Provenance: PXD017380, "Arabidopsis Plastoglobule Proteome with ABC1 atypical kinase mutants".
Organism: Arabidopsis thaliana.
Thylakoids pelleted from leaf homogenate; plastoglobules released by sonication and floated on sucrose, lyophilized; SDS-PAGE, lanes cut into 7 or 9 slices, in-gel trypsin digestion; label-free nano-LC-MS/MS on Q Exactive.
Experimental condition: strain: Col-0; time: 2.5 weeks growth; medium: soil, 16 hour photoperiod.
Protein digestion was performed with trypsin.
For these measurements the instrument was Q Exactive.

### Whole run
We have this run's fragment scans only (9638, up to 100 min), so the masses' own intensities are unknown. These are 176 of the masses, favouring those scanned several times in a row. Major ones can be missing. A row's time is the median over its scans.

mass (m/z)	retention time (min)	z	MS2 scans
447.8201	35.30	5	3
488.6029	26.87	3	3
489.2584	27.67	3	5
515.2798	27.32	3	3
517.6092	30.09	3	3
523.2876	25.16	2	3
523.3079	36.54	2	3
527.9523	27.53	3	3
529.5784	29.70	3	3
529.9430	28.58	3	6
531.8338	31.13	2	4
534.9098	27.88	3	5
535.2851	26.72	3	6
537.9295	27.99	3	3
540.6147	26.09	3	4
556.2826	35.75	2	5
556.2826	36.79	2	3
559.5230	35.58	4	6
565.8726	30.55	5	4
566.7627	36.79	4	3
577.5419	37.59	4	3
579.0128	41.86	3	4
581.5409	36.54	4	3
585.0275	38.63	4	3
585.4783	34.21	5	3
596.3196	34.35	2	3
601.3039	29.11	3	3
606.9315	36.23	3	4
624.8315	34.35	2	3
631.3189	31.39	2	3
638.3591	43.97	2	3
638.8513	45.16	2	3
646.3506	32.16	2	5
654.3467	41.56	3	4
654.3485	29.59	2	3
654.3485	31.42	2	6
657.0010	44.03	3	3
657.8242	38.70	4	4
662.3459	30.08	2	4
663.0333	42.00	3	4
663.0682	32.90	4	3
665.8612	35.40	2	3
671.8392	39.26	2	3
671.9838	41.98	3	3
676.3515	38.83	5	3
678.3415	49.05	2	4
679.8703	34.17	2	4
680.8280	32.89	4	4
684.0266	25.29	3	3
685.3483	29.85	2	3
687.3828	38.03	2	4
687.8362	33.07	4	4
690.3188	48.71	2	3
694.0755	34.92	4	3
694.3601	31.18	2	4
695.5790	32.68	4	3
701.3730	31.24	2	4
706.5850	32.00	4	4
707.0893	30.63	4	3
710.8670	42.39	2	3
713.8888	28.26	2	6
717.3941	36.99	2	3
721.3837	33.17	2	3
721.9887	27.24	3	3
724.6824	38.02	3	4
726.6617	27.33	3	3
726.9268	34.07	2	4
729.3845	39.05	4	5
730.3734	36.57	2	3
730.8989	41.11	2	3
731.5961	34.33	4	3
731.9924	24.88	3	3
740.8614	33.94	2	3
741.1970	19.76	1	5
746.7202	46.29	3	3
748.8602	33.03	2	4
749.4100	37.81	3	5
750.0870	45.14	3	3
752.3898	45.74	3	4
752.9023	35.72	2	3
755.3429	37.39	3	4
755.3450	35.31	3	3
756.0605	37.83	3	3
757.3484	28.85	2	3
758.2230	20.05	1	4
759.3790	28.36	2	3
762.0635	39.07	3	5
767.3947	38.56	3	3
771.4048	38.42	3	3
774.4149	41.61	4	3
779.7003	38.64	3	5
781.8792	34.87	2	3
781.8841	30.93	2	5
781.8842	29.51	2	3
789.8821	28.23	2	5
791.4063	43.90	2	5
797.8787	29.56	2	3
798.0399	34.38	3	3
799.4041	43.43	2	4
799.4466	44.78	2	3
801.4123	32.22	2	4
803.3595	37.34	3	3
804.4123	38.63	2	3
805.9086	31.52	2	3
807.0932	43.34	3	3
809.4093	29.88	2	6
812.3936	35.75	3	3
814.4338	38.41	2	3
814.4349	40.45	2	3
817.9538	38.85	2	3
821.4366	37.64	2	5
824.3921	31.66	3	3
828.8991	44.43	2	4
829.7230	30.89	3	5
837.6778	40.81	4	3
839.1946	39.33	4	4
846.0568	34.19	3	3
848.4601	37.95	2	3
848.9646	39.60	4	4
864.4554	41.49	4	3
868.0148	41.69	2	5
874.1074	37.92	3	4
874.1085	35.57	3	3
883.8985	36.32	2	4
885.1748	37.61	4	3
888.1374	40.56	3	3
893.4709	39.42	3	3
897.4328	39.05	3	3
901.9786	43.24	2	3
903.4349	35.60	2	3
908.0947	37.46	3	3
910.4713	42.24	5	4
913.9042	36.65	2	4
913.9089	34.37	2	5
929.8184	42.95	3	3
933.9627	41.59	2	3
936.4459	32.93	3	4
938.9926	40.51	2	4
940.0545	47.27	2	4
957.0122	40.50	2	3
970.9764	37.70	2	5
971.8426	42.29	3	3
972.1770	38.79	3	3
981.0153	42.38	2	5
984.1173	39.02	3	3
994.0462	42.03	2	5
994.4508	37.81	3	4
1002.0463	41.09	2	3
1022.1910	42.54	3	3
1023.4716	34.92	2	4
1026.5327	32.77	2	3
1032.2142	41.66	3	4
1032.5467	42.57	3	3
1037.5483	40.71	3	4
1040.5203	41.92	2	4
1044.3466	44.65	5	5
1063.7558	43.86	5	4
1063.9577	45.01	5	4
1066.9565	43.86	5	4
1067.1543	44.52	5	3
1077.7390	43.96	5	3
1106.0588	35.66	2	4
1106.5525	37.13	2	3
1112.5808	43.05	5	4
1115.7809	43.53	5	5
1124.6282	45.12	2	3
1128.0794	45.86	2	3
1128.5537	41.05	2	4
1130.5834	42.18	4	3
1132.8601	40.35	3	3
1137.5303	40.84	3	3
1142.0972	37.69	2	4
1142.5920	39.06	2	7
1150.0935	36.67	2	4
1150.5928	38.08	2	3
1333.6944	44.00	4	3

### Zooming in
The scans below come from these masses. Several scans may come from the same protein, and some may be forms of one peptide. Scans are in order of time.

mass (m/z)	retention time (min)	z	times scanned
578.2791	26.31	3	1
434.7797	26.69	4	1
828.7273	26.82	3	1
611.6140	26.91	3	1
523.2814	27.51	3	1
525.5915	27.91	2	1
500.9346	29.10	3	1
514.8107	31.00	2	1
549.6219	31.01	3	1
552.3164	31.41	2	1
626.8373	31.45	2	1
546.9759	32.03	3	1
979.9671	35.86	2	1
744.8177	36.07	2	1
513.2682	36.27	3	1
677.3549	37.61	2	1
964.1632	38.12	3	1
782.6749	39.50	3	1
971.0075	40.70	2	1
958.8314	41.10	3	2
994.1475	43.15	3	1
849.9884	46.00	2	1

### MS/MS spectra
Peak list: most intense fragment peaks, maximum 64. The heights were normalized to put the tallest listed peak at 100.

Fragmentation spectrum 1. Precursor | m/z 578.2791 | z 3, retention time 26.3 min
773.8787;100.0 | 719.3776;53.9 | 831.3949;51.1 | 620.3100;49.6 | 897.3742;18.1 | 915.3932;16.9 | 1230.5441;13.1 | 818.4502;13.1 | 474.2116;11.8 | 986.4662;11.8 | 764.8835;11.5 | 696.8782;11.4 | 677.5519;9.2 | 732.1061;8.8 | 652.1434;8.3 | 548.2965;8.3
Candidates, best first:
* ADGSERDPSVVC[+71.0371]EAVK, 90%
Source protein: Cysteine synthase, mitochondrial (OASC, Q43725)
Matched peaks:
620.31 → y5
719.38 → y6
764.88 → y14-H2O++
773.88 → y14++
818.45 → y7
831.39 → y15++
897.37 → b9-H2O
915.39 → b9

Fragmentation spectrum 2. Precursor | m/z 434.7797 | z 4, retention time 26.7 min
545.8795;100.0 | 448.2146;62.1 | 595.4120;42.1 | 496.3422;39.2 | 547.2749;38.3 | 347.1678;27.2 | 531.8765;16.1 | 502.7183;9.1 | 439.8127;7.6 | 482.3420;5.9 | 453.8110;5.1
Candidates, best first:
* VRPVKKVALVVVTGDR, 90%
Source protein: ATP synthase gamma chain 1, chloroplastic (ATPC1, Q01908)
Matched peaks:
347.17 → y3
448.21 → y4
496.34 → b9++
545.88 → b10++
595.41 → b11++

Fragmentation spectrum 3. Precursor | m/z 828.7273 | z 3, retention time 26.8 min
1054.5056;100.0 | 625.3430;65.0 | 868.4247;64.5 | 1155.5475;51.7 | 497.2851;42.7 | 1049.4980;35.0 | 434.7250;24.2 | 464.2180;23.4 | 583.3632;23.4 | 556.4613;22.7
Candidates, best first:
* ATPGHTAGC[+71.0371]VTYVTGEGADQPQPR, 90%
Source protein: Persulfide dioxygenase ETHE1 homolog, mitochondrial (GLY3, Q9C8L4)
Matched peaks:
434.73 → y8++
464.22 → b5
497.29 → y4
625.34 → y5
868.42 → y8
1049.50 → b11-H2O
1054.51 → y10
1155.55 → y11

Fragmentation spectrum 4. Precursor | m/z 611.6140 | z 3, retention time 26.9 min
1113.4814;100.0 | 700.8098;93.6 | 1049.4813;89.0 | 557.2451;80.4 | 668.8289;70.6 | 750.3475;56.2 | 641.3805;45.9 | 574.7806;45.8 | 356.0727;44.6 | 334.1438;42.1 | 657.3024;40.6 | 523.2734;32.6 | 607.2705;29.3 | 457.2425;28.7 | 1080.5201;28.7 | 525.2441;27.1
Candidates, best first:
* GFEVSTVGEEM(+15.99)QHNPR, 90%
Source protein: Persulfide dioxygenase ETHE1 homolog, mitochondrial (GLY3, Q9C8L4)
Matched peaks:
334.14 → b3
523.27 → y4
525.24 → y9-CH4SO++
557.25 → y9++
657.30 → y11++
700.81 → y12++
750.35 → y13++
1049.48 → y9-CH4SO
1113.48 → y9

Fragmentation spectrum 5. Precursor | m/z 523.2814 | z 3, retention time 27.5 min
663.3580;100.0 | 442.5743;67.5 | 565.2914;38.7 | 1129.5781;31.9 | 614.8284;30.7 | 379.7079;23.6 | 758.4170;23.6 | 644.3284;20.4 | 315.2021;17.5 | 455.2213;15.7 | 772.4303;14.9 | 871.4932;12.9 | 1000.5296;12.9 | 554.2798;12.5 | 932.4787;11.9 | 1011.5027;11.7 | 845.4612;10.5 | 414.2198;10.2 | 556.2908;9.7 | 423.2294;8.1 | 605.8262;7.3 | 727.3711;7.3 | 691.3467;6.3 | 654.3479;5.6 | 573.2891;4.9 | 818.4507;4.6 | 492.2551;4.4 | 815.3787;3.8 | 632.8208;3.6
Candidates, best first:
* EIPVEEVKAEEPAK, 99%
Source protein: Plasma membrane-associated cation-binding protein 1 (PCAP1, Q96262)
Matched peaks:
315.20 → y3
442.57 → y12+++
492.26 → y9-NH3++
554.28 → b10-NH3++
556.29 → y10-H2O++
565.29 → y10++
573.29 → y5
605.83 → y11-H2O++
614.83 → y11++
644.33 → y6
654.35 → y12-H2O++
663.36 → y12++
772.43 → y7
871.49 → y8
1000.53 → y9
1129.58 → y10

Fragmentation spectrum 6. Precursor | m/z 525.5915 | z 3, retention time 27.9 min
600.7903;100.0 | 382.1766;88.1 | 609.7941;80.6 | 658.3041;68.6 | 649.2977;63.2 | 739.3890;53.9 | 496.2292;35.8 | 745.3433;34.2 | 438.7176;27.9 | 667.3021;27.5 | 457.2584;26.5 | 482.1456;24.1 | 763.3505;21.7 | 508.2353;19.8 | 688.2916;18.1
Candidates, best first:
* GALDGGLDIPHSDKR with an aluminium ion in place of three protons (+23.958 Da) (unlocalised), 40%
Source protein: Large ribosomal subunit protein uL18z (RPL5A, Q8LBI1) (or a close relative), if the peptide is right
Matched peaks:
382.18 → y6++
438.72 → y7++
496.23 → y8++
600.79 → y11-H2O++
609.79 → y11++
658.30 → y12-H2O++
667.30 → y12++
745.34 → y6-H2O
763.35 → y6

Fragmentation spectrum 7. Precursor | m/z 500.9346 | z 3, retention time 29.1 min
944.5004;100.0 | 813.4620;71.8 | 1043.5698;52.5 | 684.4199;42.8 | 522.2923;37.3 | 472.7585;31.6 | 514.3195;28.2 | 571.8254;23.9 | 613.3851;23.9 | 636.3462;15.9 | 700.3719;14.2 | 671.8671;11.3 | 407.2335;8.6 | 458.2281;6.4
Candidates, best first:
* TGAEVVMEAVNKPR, 99%
Source protein: Phosphatase IMPL1, chloroplastic (IMPL1, Q94F00)
Matched peaks:
407.23 → y7++
458.23 → b5
472.76 → y8++
514.32 → y4
522.29 → y9++
571.83 → y10++
613.39 → y5
636.35 → y11++
671.87 → y12++
684.42 → y6
700.37 → y13++
813.46 → y7
944.50 → y8
1043.57 → y9

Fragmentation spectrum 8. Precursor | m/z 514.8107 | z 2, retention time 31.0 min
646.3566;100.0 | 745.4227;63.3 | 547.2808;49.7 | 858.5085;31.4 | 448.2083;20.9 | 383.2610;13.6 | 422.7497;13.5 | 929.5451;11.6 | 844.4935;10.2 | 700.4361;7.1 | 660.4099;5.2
Candidates, best first:
* VALVVVTGDR, 99%
Source protein: ATP synthase gamma chain 1, chloroplastic (ATPC1, Q01908)
Matched peaks:
383.26 → b4
448.21 → y4
547.28 → y5
646.36 → y6
745.42 → y7
858.51 → y8
929.55 → y9

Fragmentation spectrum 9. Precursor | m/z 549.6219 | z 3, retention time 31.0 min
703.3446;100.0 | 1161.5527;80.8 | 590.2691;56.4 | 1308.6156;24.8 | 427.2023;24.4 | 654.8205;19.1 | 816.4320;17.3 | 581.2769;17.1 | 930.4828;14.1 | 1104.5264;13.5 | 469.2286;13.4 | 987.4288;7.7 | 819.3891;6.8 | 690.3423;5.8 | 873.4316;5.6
Candidates, best first:
* LKPFGC[+71.0371]NLLYHDR, 90%
Source protein: Formate dehydrogenase, chloroplastic/mitochondrial (FDH1, Q9S7E4)
Matched peaks:
427.20 → y3
469.23 → y11+++
581.28 → y9++
590.27 → y4
654.82 → y10++
703.34 → y5
816.43 → y6
930.48 → y7
1104.53 → y8
1161.55 → y9
1308.62 → y10

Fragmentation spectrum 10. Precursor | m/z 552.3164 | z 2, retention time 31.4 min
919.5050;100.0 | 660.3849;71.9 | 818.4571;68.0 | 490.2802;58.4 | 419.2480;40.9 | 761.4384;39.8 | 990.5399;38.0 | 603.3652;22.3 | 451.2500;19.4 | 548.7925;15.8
Candidates, best first:
* IATGGNKFPAK, 90%
Source protein: Protein FATTY ACID EXPORT 6 (FAX6, Q9LJU6)
Matched peaks:
451.25 → y9-H2O++
761.44 → y7
818.46 → y8
919.51 → y9
990.54 → y10

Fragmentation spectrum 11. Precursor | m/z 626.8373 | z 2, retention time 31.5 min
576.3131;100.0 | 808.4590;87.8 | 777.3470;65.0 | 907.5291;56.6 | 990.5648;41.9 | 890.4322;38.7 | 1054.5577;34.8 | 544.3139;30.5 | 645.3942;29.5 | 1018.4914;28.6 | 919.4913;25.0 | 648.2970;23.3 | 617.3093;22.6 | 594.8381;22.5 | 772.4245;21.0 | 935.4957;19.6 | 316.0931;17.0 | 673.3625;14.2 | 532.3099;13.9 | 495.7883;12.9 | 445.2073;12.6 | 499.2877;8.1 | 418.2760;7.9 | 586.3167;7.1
Candidates, best first:
* TPM(+15.99)VYLNSIAK, 99%
Source protein: Cysteine synthase, mitochondrial (OASC, Q43725)
Matched peaks:
445.21 → b4
532.31 → y5
544.31 → y10-CH4SO++
576.31 → y10++
594.84 → prec-CH4SO++
645.39 → y6
808.46 → y7
907.53 → y8
990.56 → y9-CH4SO
1018.49 → b9-NH3
1054.56 → y9

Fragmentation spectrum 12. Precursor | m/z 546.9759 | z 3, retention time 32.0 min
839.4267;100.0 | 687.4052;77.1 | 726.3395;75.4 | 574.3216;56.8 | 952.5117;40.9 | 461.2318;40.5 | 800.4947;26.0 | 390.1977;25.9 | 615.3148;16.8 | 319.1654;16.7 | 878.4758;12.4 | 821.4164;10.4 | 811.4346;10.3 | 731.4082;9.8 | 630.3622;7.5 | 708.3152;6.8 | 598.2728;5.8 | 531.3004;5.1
Candidates, best first:
* KPAEDGQLIILAAGDK, 99%
Source protein: Glyoxylate/succinic semialdehyde reductase 1 (GLYR1, Q9LSV0)
Matched peaks:
319.17 → y3
390.20 → y4
461.23 → y5
574.32 → y6
598.27 → b6
687.41 → y7
726.34 → b7
800.49 → y8
811.43 → a8
821.42 → b8-H2O
839.43 → b8
952.51 → b9

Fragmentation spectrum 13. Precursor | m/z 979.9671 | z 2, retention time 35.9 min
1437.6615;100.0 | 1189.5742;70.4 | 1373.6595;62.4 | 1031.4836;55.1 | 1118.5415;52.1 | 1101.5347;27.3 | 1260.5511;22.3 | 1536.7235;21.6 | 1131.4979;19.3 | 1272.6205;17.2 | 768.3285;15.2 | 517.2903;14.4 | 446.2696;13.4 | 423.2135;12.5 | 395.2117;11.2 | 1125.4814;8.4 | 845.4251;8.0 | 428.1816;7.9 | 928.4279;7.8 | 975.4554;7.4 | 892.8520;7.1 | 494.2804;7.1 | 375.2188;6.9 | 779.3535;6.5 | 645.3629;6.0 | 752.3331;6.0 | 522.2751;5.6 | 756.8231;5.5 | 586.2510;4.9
Candidates, best first:
* GFAFVTM(+15.99)ASGEEAQAAIDK, 99%
Source protein: RRM domain-containing protein (AXX17_At2g31980, A0A178W0G5)
Matched peaks:
375.22 → y3
446.27 → y4
494.28 → a5
517.29 → y5
522.28 → b5
645.36 → y6
752.33 → b7-H2O
845.43 → y8
928.43 → b9
1031.48 → y10
1118.54 → y11
1189.57 → y12
1272.62 → y13-CH4SO
1373.66 → y14-CH4SO
1437.66 → y14
1536.72 → y15

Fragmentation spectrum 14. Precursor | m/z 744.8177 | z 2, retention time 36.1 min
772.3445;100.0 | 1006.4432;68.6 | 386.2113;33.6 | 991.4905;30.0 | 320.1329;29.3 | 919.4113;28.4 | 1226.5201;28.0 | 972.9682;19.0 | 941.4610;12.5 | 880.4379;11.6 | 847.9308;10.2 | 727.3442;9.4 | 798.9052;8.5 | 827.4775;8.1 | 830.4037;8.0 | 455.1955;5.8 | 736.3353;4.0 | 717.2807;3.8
Candidates, best first:
* DFGYSFPC[+71.0371]DGPGR, 90%
Source protein: Photosystem I P700 chlorophyll a apoprotein A2 (psaB, P56767)
Matched peaks:
386.21 → y4
455.20 → internal FGYS
717.28 → b6
772.34 → y7
919.41 → y8
1006.44 → y9
1226.52 → y11

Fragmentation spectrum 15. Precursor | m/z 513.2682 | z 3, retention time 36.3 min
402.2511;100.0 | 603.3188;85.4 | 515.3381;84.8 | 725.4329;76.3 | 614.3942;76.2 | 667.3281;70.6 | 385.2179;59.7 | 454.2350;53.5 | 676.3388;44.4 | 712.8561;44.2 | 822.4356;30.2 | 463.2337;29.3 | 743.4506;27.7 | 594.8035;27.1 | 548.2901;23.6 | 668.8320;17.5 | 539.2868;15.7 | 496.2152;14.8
Candidates, best first:
* LAEEGISAEVINLR plus an aluminium ion in place of three protons (+23.958 Da), site not determined, 40%
Source protein: Pyruvate dehydrogenase E1 component subunit beta-1, mitochondrial (PDH2, Q38799), if the peptide is right
Matched peaks:
385.22 → y3-NH3
402.25 → y3
454.24 → y8-H2O++
463.23 → y8++
515.34 → y4
539.29 → y10-H2O++
548.29 → y10++
614.39 → y5
668.83 → y12-NH3++
712.86 → y13++

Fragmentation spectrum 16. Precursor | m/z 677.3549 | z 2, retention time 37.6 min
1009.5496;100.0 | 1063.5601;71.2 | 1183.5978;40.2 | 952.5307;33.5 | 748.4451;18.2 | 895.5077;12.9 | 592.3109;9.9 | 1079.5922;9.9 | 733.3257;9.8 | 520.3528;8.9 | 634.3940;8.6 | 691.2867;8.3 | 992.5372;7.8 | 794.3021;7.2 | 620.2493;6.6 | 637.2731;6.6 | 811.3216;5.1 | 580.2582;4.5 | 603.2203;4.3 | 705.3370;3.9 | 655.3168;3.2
Candidates, best first:
* GLC[+71.0371]GGFNNFIIK, 90%
Source protein: ATP synthase gamma chain 1, chloroplastic (ATPC1, Q01908)
Matched peaks:
520.35 → y4
592.31 → y10++
634.39 → y5
748.45 → y6
895.51 → y7
952.53 → y8
992.54 → y9-NH3
1009.55 → y9
1183.60 → y10

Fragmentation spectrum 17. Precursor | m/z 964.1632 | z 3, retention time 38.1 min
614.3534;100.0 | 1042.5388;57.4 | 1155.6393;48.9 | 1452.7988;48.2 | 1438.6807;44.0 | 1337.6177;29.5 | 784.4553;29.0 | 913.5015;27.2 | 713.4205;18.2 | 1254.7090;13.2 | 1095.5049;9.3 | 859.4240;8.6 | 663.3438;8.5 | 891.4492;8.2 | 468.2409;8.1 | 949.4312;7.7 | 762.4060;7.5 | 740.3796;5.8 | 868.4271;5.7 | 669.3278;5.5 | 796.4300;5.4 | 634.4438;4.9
Candidates, best first:
* LKEEYVEGM(+15.99)LETPTVIEEAVPEQLK, 99%
Source protein: Probable plastid-lipid-associated protein 13, chloroplastic (PAP13, Q8S9M1)
Matched peaks:
614.35 → y5
663.34 → b5
669.33 → b11++
713.42 → y6
762.41 → b6
784.46 → y7
859.42 → b15-H2O++
868.43 → b15++
891.45 → b7
913.50 → y8
1042.54 → y9
1095.50 → b9
1155.64 → y10
1254.71 → y11
1337.62 → b11
1438.68 → b12
1452.80 → y13

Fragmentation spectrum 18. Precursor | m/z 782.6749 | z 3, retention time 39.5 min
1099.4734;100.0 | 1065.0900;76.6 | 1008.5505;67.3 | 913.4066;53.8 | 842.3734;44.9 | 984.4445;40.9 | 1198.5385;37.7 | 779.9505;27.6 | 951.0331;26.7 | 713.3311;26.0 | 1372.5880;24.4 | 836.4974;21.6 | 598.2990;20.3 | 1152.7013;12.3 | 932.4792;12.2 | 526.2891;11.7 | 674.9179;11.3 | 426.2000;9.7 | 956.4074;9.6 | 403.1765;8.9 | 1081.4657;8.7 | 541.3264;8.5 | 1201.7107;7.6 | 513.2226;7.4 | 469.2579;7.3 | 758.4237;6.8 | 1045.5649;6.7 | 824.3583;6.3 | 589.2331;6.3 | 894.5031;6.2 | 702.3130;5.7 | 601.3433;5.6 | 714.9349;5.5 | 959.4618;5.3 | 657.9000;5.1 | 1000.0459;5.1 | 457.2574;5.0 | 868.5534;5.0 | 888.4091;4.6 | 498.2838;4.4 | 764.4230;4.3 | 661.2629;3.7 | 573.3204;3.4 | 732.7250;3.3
Candidates, best first:
* GEIC[+71.0371]DINGTC[+71.0371]VDAAEDEFFR, 90%
Source protein: ATP synthase gamma chain 1, chloroplastic (ATPC1, Q01908)
Matched peaks:
469.26 → y3
589.23 → b5
598.30 → y4
702.31 → b6
713.33 → y5
824.36 → y6-H2O
842.37 → y6
913.41 → y7
956.41 → b9-H2O
984.44 → y8
1081.47 → y9-H2O
1099.47 → y9
1198.54 → y10
1372.59 → y11

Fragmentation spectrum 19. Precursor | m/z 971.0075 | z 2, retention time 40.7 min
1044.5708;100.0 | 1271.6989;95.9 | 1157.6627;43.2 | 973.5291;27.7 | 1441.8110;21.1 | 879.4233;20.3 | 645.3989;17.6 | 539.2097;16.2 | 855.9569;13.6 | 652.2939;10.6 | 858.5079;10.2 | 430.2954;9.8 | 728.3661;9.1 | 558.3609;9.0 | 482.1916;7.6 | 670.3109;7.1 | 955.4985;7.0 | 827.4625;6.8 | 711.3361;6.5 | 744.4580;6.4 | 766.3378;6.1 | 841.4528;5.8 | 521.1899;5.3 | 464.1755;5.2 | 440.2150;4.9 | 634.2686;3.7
Candidates, best first:
* ETGPDGLNIADNVSQLIGK, 99%
Source protein: Cysteine synthase, mitochondrial (OASC, Q43725)
Matched peaks:
430.30 → y4
482.19 → b5-H2O
539.21 → b6-H2O
558.36 → y5
645.40 → y6
652.29 → b7-H2O
670.31 → b7
744.46 → y7
766.34 → b8-H2O
855.96 → y17++
858.51 → y8
879.42 → b9-H2O
973.53 → y9
1044.57 → y10
1157.66 → y11
1271.70 → y12
1441.81 → y14

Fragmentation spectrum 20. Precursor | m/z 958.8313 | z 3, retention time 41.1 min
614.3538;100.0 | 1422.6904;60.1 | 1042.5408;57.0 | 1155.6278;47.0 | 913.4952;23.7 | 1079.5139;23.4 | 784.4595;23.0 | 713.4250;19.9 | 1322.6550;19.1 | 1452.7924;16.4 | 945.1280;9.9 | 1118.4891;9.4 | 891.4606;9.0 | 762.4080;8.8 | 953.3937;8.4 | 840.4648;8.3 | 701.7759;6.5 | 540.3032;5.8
Compared with scan 17, this peptide measures about 16.00 Da lighter. Recurring here: that scan's b7, y5, y6, y7, y8, y9, y10 and y13. Shifted by that mass: scan 17's b9 to 1079.51, b12 to 1422.69.
Candidates, best first:
* LKEEYVEGMLETPTVIEEAVPEQLK, 90%
Source protein: Probable plastid-lipid-associated protein 13, chloroplastic (PAP13, Q8S9M1)
Matched peaks:
540.30 → internal PTVIE
614.35 → y5
713.43 → y6
762.41 → b6
784.46 → y7
891.46 → b7
913.50 → y8
1042.54 → y9
1079.51 → b9
1155.63 → y10
1422.69 → b12
1452.79 → y13

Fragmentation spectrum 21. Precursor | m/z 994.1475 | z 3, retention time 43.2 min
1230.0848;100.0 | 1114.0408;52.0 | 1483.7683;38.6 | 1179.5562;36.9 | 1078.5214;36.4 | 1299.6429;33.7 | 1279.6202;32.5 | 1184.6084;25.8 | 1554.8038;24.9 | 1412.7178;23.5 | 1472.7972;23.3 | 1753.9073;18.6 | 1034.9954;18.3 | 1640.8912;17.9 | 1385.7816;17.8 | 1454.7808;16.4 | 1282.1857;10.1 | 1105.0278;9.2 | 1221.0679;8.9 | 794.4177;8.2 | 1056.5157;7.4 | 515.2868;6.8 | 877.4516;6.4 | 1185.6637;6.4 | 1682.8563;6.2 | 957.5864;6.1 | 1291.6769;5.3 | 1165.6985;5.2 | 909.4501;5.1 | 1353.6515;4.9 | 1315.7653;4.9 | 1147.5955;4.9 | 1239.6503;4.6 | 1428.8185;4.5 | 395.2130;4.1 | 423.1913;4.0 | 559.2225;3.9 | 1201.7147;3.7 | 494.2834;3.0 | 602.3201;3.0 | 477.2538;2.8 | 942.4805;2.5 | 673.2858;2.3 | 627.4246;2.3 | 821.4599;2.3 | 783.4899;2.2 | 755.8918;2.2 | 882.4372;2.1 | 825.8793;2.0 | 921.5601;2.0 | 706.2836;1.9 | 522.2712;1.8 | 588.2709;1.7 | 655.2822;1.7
Candidates, best first:
* GFAFVTMASGEEAQAAIDKFDTFQVSGR, 99%
Source protein: RRM domain-containing protein (AXX17_At2g31980, A0A178W0G5)
Matched peaks:
522.27 → b5
794.42 → y7
877.45 → y16++
909.45 → y8
1035.00 → y19++
1056.52 → y9
1078.52 → y20++
1105.03 → y21-H2O++
1114.04 → y21++
1179.56 → y22++
1184.61 → y10
1221.07 → y23-H2O++
1230.08 → y23++
1279.62 → y24++
1299.64 → y11
1412.72 → y12
1483.77 → y13
1554.80 → y14
1682.86 → y15
1753.91 → y16

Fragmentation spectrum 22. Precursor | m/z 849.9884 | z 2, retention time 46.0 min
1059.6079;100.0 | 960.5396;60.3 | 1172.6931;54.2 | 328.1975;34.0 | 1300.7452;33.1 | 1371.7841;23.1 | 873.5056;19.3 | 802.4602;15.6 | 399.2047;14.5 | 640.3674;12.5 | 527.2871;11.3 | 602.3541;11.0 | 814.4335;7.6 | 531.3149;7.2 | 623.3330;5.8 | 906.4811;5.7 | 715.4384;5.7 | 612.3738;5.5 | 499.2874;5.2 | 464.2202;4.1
Candidates, best first:
* DIVAQIVSASIAGDIVK, 99%
Source protein: Large ribosomal subunit protein uL18z (RPL5A, Q8LBI1) (or a close relative)
Matched peaks:
499.29 → a5
527.29 → b5
531.31 → y5
602.35 → y6
612.37 → a6
640.37 → b6
715.44 → y7
802.46 → y8
873.51 → y9
960.54 → y10
1059.61 → y11
1172.69 → y12
1300.75 → y13
1371.78 → y14

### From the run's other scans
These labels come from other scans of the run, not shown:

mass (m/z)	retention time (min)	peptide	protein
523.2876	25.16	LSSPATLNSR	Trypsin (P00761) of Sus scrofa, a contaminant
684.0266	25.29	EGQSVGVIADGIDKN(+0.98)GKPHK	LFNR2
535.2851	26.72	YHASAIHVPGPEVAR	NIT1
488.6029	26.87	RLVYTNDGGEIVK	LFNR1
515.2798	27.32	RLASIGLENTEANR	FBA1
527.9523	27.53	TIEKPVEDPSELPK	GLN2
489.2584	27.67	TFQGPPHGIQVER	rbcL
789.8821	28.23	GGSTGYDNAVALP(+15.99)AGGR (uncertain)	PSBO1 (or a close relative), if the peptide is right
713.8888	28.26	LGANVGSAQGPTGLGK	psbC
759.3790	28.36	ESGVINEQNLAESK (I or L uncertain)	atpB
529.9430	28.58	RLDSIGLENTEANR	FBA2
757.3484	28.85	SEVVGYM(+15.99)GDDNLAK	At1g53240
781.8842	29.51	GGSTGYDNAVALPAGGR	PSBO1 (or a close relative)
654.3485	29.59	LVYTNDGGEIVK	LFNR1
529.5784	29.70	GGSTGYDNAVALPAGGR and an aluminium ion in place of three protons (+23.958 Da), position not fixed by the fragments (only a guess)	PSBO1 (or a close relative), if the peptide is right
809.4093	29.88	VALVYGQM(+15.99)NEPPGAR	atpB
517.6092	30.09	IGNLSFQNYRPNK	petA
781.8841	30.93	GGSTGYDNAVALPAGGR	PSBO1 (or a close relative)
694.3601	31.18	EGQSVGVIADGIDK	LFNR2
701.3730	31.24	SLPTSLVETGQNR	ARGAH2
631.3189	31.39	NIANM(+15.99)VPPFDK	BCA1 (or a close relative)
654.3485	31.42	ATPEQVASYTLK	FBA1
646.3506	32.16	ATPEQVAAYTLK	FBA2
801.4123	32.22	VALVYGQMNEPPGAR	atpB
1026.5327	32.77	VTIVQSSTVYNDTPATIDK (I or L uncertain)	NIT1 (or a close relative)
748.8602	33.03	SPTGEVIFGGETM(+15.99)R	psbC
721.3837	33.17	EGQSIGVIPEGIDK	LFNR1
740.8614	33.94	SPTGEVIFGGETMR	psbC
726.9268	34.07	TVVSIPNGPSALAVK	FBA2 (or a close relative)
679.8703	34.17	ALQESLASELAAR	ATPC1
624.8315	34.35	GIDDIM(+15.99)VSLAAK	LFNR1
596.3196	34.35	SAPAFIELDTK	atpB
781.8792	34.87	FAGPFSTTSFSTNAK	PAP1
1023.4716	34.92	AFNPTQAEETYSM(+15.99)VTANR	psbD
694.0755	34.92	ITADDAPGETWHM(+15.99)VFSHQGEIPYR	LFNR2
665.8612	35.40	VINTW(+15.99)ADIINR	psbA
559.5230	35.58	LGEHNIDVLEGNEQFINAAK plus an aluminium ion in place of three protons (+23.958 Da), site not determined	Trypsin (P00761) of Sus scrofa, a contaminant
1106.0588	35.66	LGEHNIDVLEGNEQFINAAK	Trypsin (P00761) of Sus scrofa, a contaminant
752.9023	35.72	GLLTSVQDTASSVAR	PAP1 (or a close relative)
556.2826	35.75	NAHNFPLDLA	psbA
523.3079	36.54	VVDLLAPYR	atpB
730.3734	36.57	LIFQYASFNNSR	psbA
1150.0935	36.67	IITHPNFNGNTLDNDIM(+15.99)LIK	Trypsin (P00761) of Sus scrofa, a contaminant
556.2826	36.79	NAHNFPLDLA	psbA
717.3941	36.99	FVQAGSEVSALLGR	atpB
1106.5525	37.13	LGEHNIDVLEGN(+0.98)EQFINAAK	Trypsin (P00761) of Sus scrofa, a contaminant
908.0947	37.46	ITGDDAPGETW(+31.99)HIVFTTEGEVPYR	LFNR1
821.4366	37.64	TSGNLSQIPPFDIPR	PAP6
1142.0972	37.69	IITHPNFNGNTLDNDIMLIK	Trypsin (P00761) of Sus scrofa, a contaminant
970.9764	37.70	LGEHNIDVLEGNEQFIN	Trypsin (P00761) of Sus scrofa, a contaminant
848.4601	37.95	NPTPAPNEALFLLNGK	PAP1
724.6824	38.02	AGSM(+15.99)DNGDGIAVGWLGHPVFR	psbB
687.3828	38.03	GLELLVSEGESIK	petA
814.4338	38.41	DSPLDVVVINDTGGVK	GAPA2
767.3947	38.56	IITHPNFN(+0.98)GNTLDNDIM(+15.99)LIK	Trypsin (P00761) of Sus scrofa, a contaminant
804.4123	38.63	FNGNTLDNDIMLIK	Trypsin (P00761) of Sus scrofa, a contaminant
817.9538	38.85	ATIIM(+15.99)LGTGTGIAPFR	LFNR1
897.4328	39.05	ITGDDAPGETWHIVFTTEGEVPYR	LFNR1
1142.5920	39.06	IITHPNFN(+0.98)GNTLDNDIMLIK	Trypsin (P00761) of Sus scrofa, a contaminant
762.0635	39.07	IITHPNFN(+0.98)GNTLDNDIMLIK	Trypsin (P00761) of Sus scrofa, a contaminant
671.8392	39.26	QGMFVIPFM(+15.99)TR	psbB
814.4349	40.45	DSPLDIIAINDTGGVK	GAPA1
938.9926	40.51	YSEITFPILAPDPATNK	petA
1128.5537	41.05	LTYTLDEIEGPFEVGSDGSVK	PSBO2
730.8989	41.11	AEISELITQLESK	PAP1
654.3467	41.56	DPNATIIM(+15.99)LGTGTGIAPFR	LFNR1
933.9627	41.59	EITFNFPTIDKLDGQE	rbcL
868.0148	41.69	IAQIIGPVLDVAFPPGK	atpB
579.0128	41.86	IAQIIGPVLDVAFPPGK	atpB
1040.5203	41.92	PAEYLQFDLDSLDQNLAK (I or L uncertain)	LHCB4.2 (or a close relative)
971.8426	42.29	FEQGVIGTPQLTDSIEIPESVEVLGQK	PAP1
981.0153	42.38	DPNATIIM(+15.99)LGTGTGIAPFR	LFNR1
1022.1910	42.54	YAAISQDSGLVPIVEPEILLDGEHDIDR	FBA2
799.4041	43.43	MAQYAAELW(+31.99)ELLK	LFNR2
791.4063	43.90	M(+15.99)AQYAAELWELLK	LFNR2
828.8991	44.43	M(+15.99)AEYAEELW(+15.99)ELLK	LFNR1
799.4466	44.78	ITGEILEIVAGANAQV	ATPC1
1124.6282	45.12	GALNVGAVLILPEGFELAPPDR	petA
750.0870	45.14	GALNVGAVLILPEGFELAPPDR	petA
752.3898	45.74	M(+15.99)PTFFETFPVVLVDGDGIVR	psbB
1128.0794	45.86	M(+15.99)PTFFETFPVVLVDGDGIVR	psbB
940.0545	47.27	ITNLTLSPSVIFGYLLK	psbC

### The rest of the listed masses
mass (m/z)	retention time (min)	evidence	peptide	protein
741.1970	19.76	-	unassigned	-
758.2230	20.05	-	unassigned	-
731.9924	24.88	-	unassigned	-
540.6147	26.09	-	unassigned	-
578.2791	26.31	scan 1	ADGSERDPSVVC[+71.0371]EAVK	OASC
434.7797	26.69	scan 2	VRPVKKVALVVVTGDR	ATPC1
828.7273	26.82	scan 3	ATPGHTAGC[+71.0371]VTYVTGEGADQPQPR	GLY3
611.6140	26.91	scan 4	GFEVSTVGEEM(+15.99)QHNPR	GLY3
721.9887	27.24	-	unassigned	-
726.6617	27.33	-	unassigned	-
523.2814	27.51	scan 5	EIPVEEVKAEEPAK	PCAP1
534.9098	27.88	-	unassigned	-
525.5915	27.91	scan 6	GALDGGLDIPHSDKR plus an aluminium ion in place of three protons (+23.958 Da), site not determined (only a guess)	RPL5A (or a close relative), if the peptide is right
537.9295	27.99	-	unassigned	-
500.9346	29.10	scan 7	TGAEVVMEAVNKPR	IMPL1
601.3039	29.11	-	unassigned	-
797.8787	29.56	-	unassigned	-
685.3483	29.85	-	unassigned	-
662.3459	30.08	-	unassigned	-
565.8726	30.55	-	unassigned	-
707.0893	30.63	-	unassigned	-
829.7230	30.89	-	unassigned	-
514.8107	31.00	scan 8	VALVVVTGDR	ATPC1
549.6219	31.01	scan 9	LKPFGC[+71.0371]NLLYHDR	FDH1
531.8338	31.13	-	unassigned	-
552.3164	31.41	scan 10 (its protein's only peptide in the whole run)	IATGGNKFPAK	FAX6 (rests on one peptide)
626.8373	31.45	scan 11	TPM(+15.99)VYLNSIAK	OASC
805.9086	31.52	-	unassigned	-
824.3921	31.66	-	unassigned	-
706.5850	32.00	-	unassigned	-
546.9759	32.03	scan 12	KPAEDGQLIILAAGDK	GLYR1
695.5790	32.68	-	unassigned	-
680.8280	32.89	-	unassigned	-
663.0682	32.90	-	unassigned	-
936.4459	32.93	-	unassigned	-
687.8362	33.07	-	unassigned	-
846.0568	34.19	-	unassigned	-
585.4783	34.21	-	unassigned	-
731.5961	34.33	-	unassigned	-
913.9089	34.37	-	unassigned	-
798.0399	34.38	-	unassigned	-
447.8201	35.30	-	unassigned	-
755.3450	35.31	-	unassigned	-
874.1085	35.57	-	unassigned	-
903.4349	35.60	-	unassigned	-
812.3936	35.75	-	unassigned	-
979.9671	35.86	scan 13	GFAFVTM(+15.99)ASGEEAQAAIDK	RRM domain-containing protein (A0A178W0G5)
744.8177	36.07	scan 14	DFGYSFPC[+71.0371]DGPGR	psaB
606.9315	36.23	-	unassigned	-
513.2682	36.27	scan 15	LAEEGISAEVINLR and an aluminium ion in place of three protons (+23.958 Da), position not fixed by the fragments (only a guess)	PDH2, if the peptide is right
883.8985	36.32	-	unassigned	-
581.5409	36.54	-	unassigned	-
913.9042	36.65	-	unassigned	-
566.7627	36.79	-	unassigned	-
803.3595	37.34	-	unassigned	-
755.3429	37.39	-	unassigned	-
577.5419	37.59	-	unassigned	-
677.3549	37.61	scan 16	GLC[+71.0371]GGFNNFIIK	ATPC1
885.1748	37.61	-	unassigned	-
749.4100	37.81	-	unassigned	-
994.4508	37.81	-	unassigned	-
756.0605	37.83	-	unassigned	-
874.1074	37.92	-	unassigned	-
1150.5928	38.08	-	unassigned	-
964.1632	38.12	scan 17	LKEEYVEGM(+15.99)LETPTVIEEAVPEQLK	PAP13
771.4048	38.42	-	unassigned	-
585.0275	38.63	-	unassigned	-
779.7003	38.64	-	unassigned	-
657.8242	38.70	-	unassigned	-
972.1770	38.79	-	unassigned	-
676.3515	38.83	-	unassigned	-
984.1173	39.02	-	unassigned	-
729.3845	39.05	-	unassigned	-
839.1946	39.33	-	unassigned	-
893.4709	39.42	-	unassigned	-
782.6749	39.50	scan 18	GEIC[+71.0371]DINGTC[+71.0371]VDAAEDEFFR	ATPC1
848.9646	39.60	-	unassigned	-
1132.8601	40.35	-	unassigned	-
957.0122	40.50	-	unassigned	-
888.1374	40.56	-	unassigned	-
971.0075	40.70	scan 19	ETGPDGLNIADNVSQLIGK	OASC
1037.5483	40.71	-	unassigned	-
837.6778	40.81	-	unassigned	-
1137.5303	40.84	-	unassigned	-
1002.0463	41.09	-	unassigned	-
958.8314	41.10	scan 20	LKEEYVEGMLETPTVIEEAVPEQLK	PAP13
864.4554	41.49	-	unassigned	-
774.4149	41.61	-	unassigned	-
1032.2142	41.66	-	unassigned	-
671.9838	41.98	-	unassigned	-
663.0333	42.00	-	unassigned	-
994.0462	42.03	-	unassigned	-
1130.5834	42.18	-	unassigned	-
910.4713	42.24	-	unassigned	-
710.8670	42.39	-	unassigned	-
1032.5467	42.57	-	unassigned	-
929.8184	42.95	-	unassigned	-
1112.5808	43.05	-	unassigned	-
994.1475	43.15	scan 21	GFAFVTMASGEEAQAAIDKFDTFQVSGR	RRM domain-containing protein (A0A178W0G5)
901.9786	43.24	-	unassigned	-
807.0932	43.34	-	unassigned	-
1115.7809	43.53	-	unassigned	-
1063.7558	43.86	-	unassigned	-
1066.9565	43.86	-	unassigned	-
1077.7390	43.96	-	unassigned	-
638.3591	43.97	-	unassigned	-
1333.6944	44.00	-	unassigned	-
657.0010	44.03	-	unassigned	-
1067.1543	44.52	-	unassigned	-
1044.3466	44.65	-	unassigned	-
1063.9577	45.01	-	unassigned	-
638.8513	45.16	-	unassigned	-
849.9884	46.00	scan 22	DIVAQIVSASIAGDIVK	RPL5A (or a close relative)
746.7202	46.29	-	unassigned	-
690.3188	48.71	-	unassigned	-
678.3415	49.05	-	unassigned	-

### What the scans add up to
- Scans 1, 11 and 19: 3 peptides of Cysteine synthase, mitochondrial (OASC, Q43725). These scans cover residues 88-103 and 105-134 of its 430 residues.
- Scans 2, 8, 16 and 18: 4 peptides of ATP synthase gamma chain 1, chloroplastic (ATPC1, Q01908). These scans cover residues 121-148 and 246-265 of its 373 residues.
- Scans 3 and 4: 2 peptides of Persulfide dioxygenase ETHE1 homolog, mitochondrial (GLY3, Q9C8L4). These scans cover residues 162-185 and 236-251 of its 294 residues.
- Scans 13 and 21: 2 peptides of RRM domain-containing protein (AXX17_At2g31980, A0A178W0G5). These scans cover residues 136-163 of its 308 residues.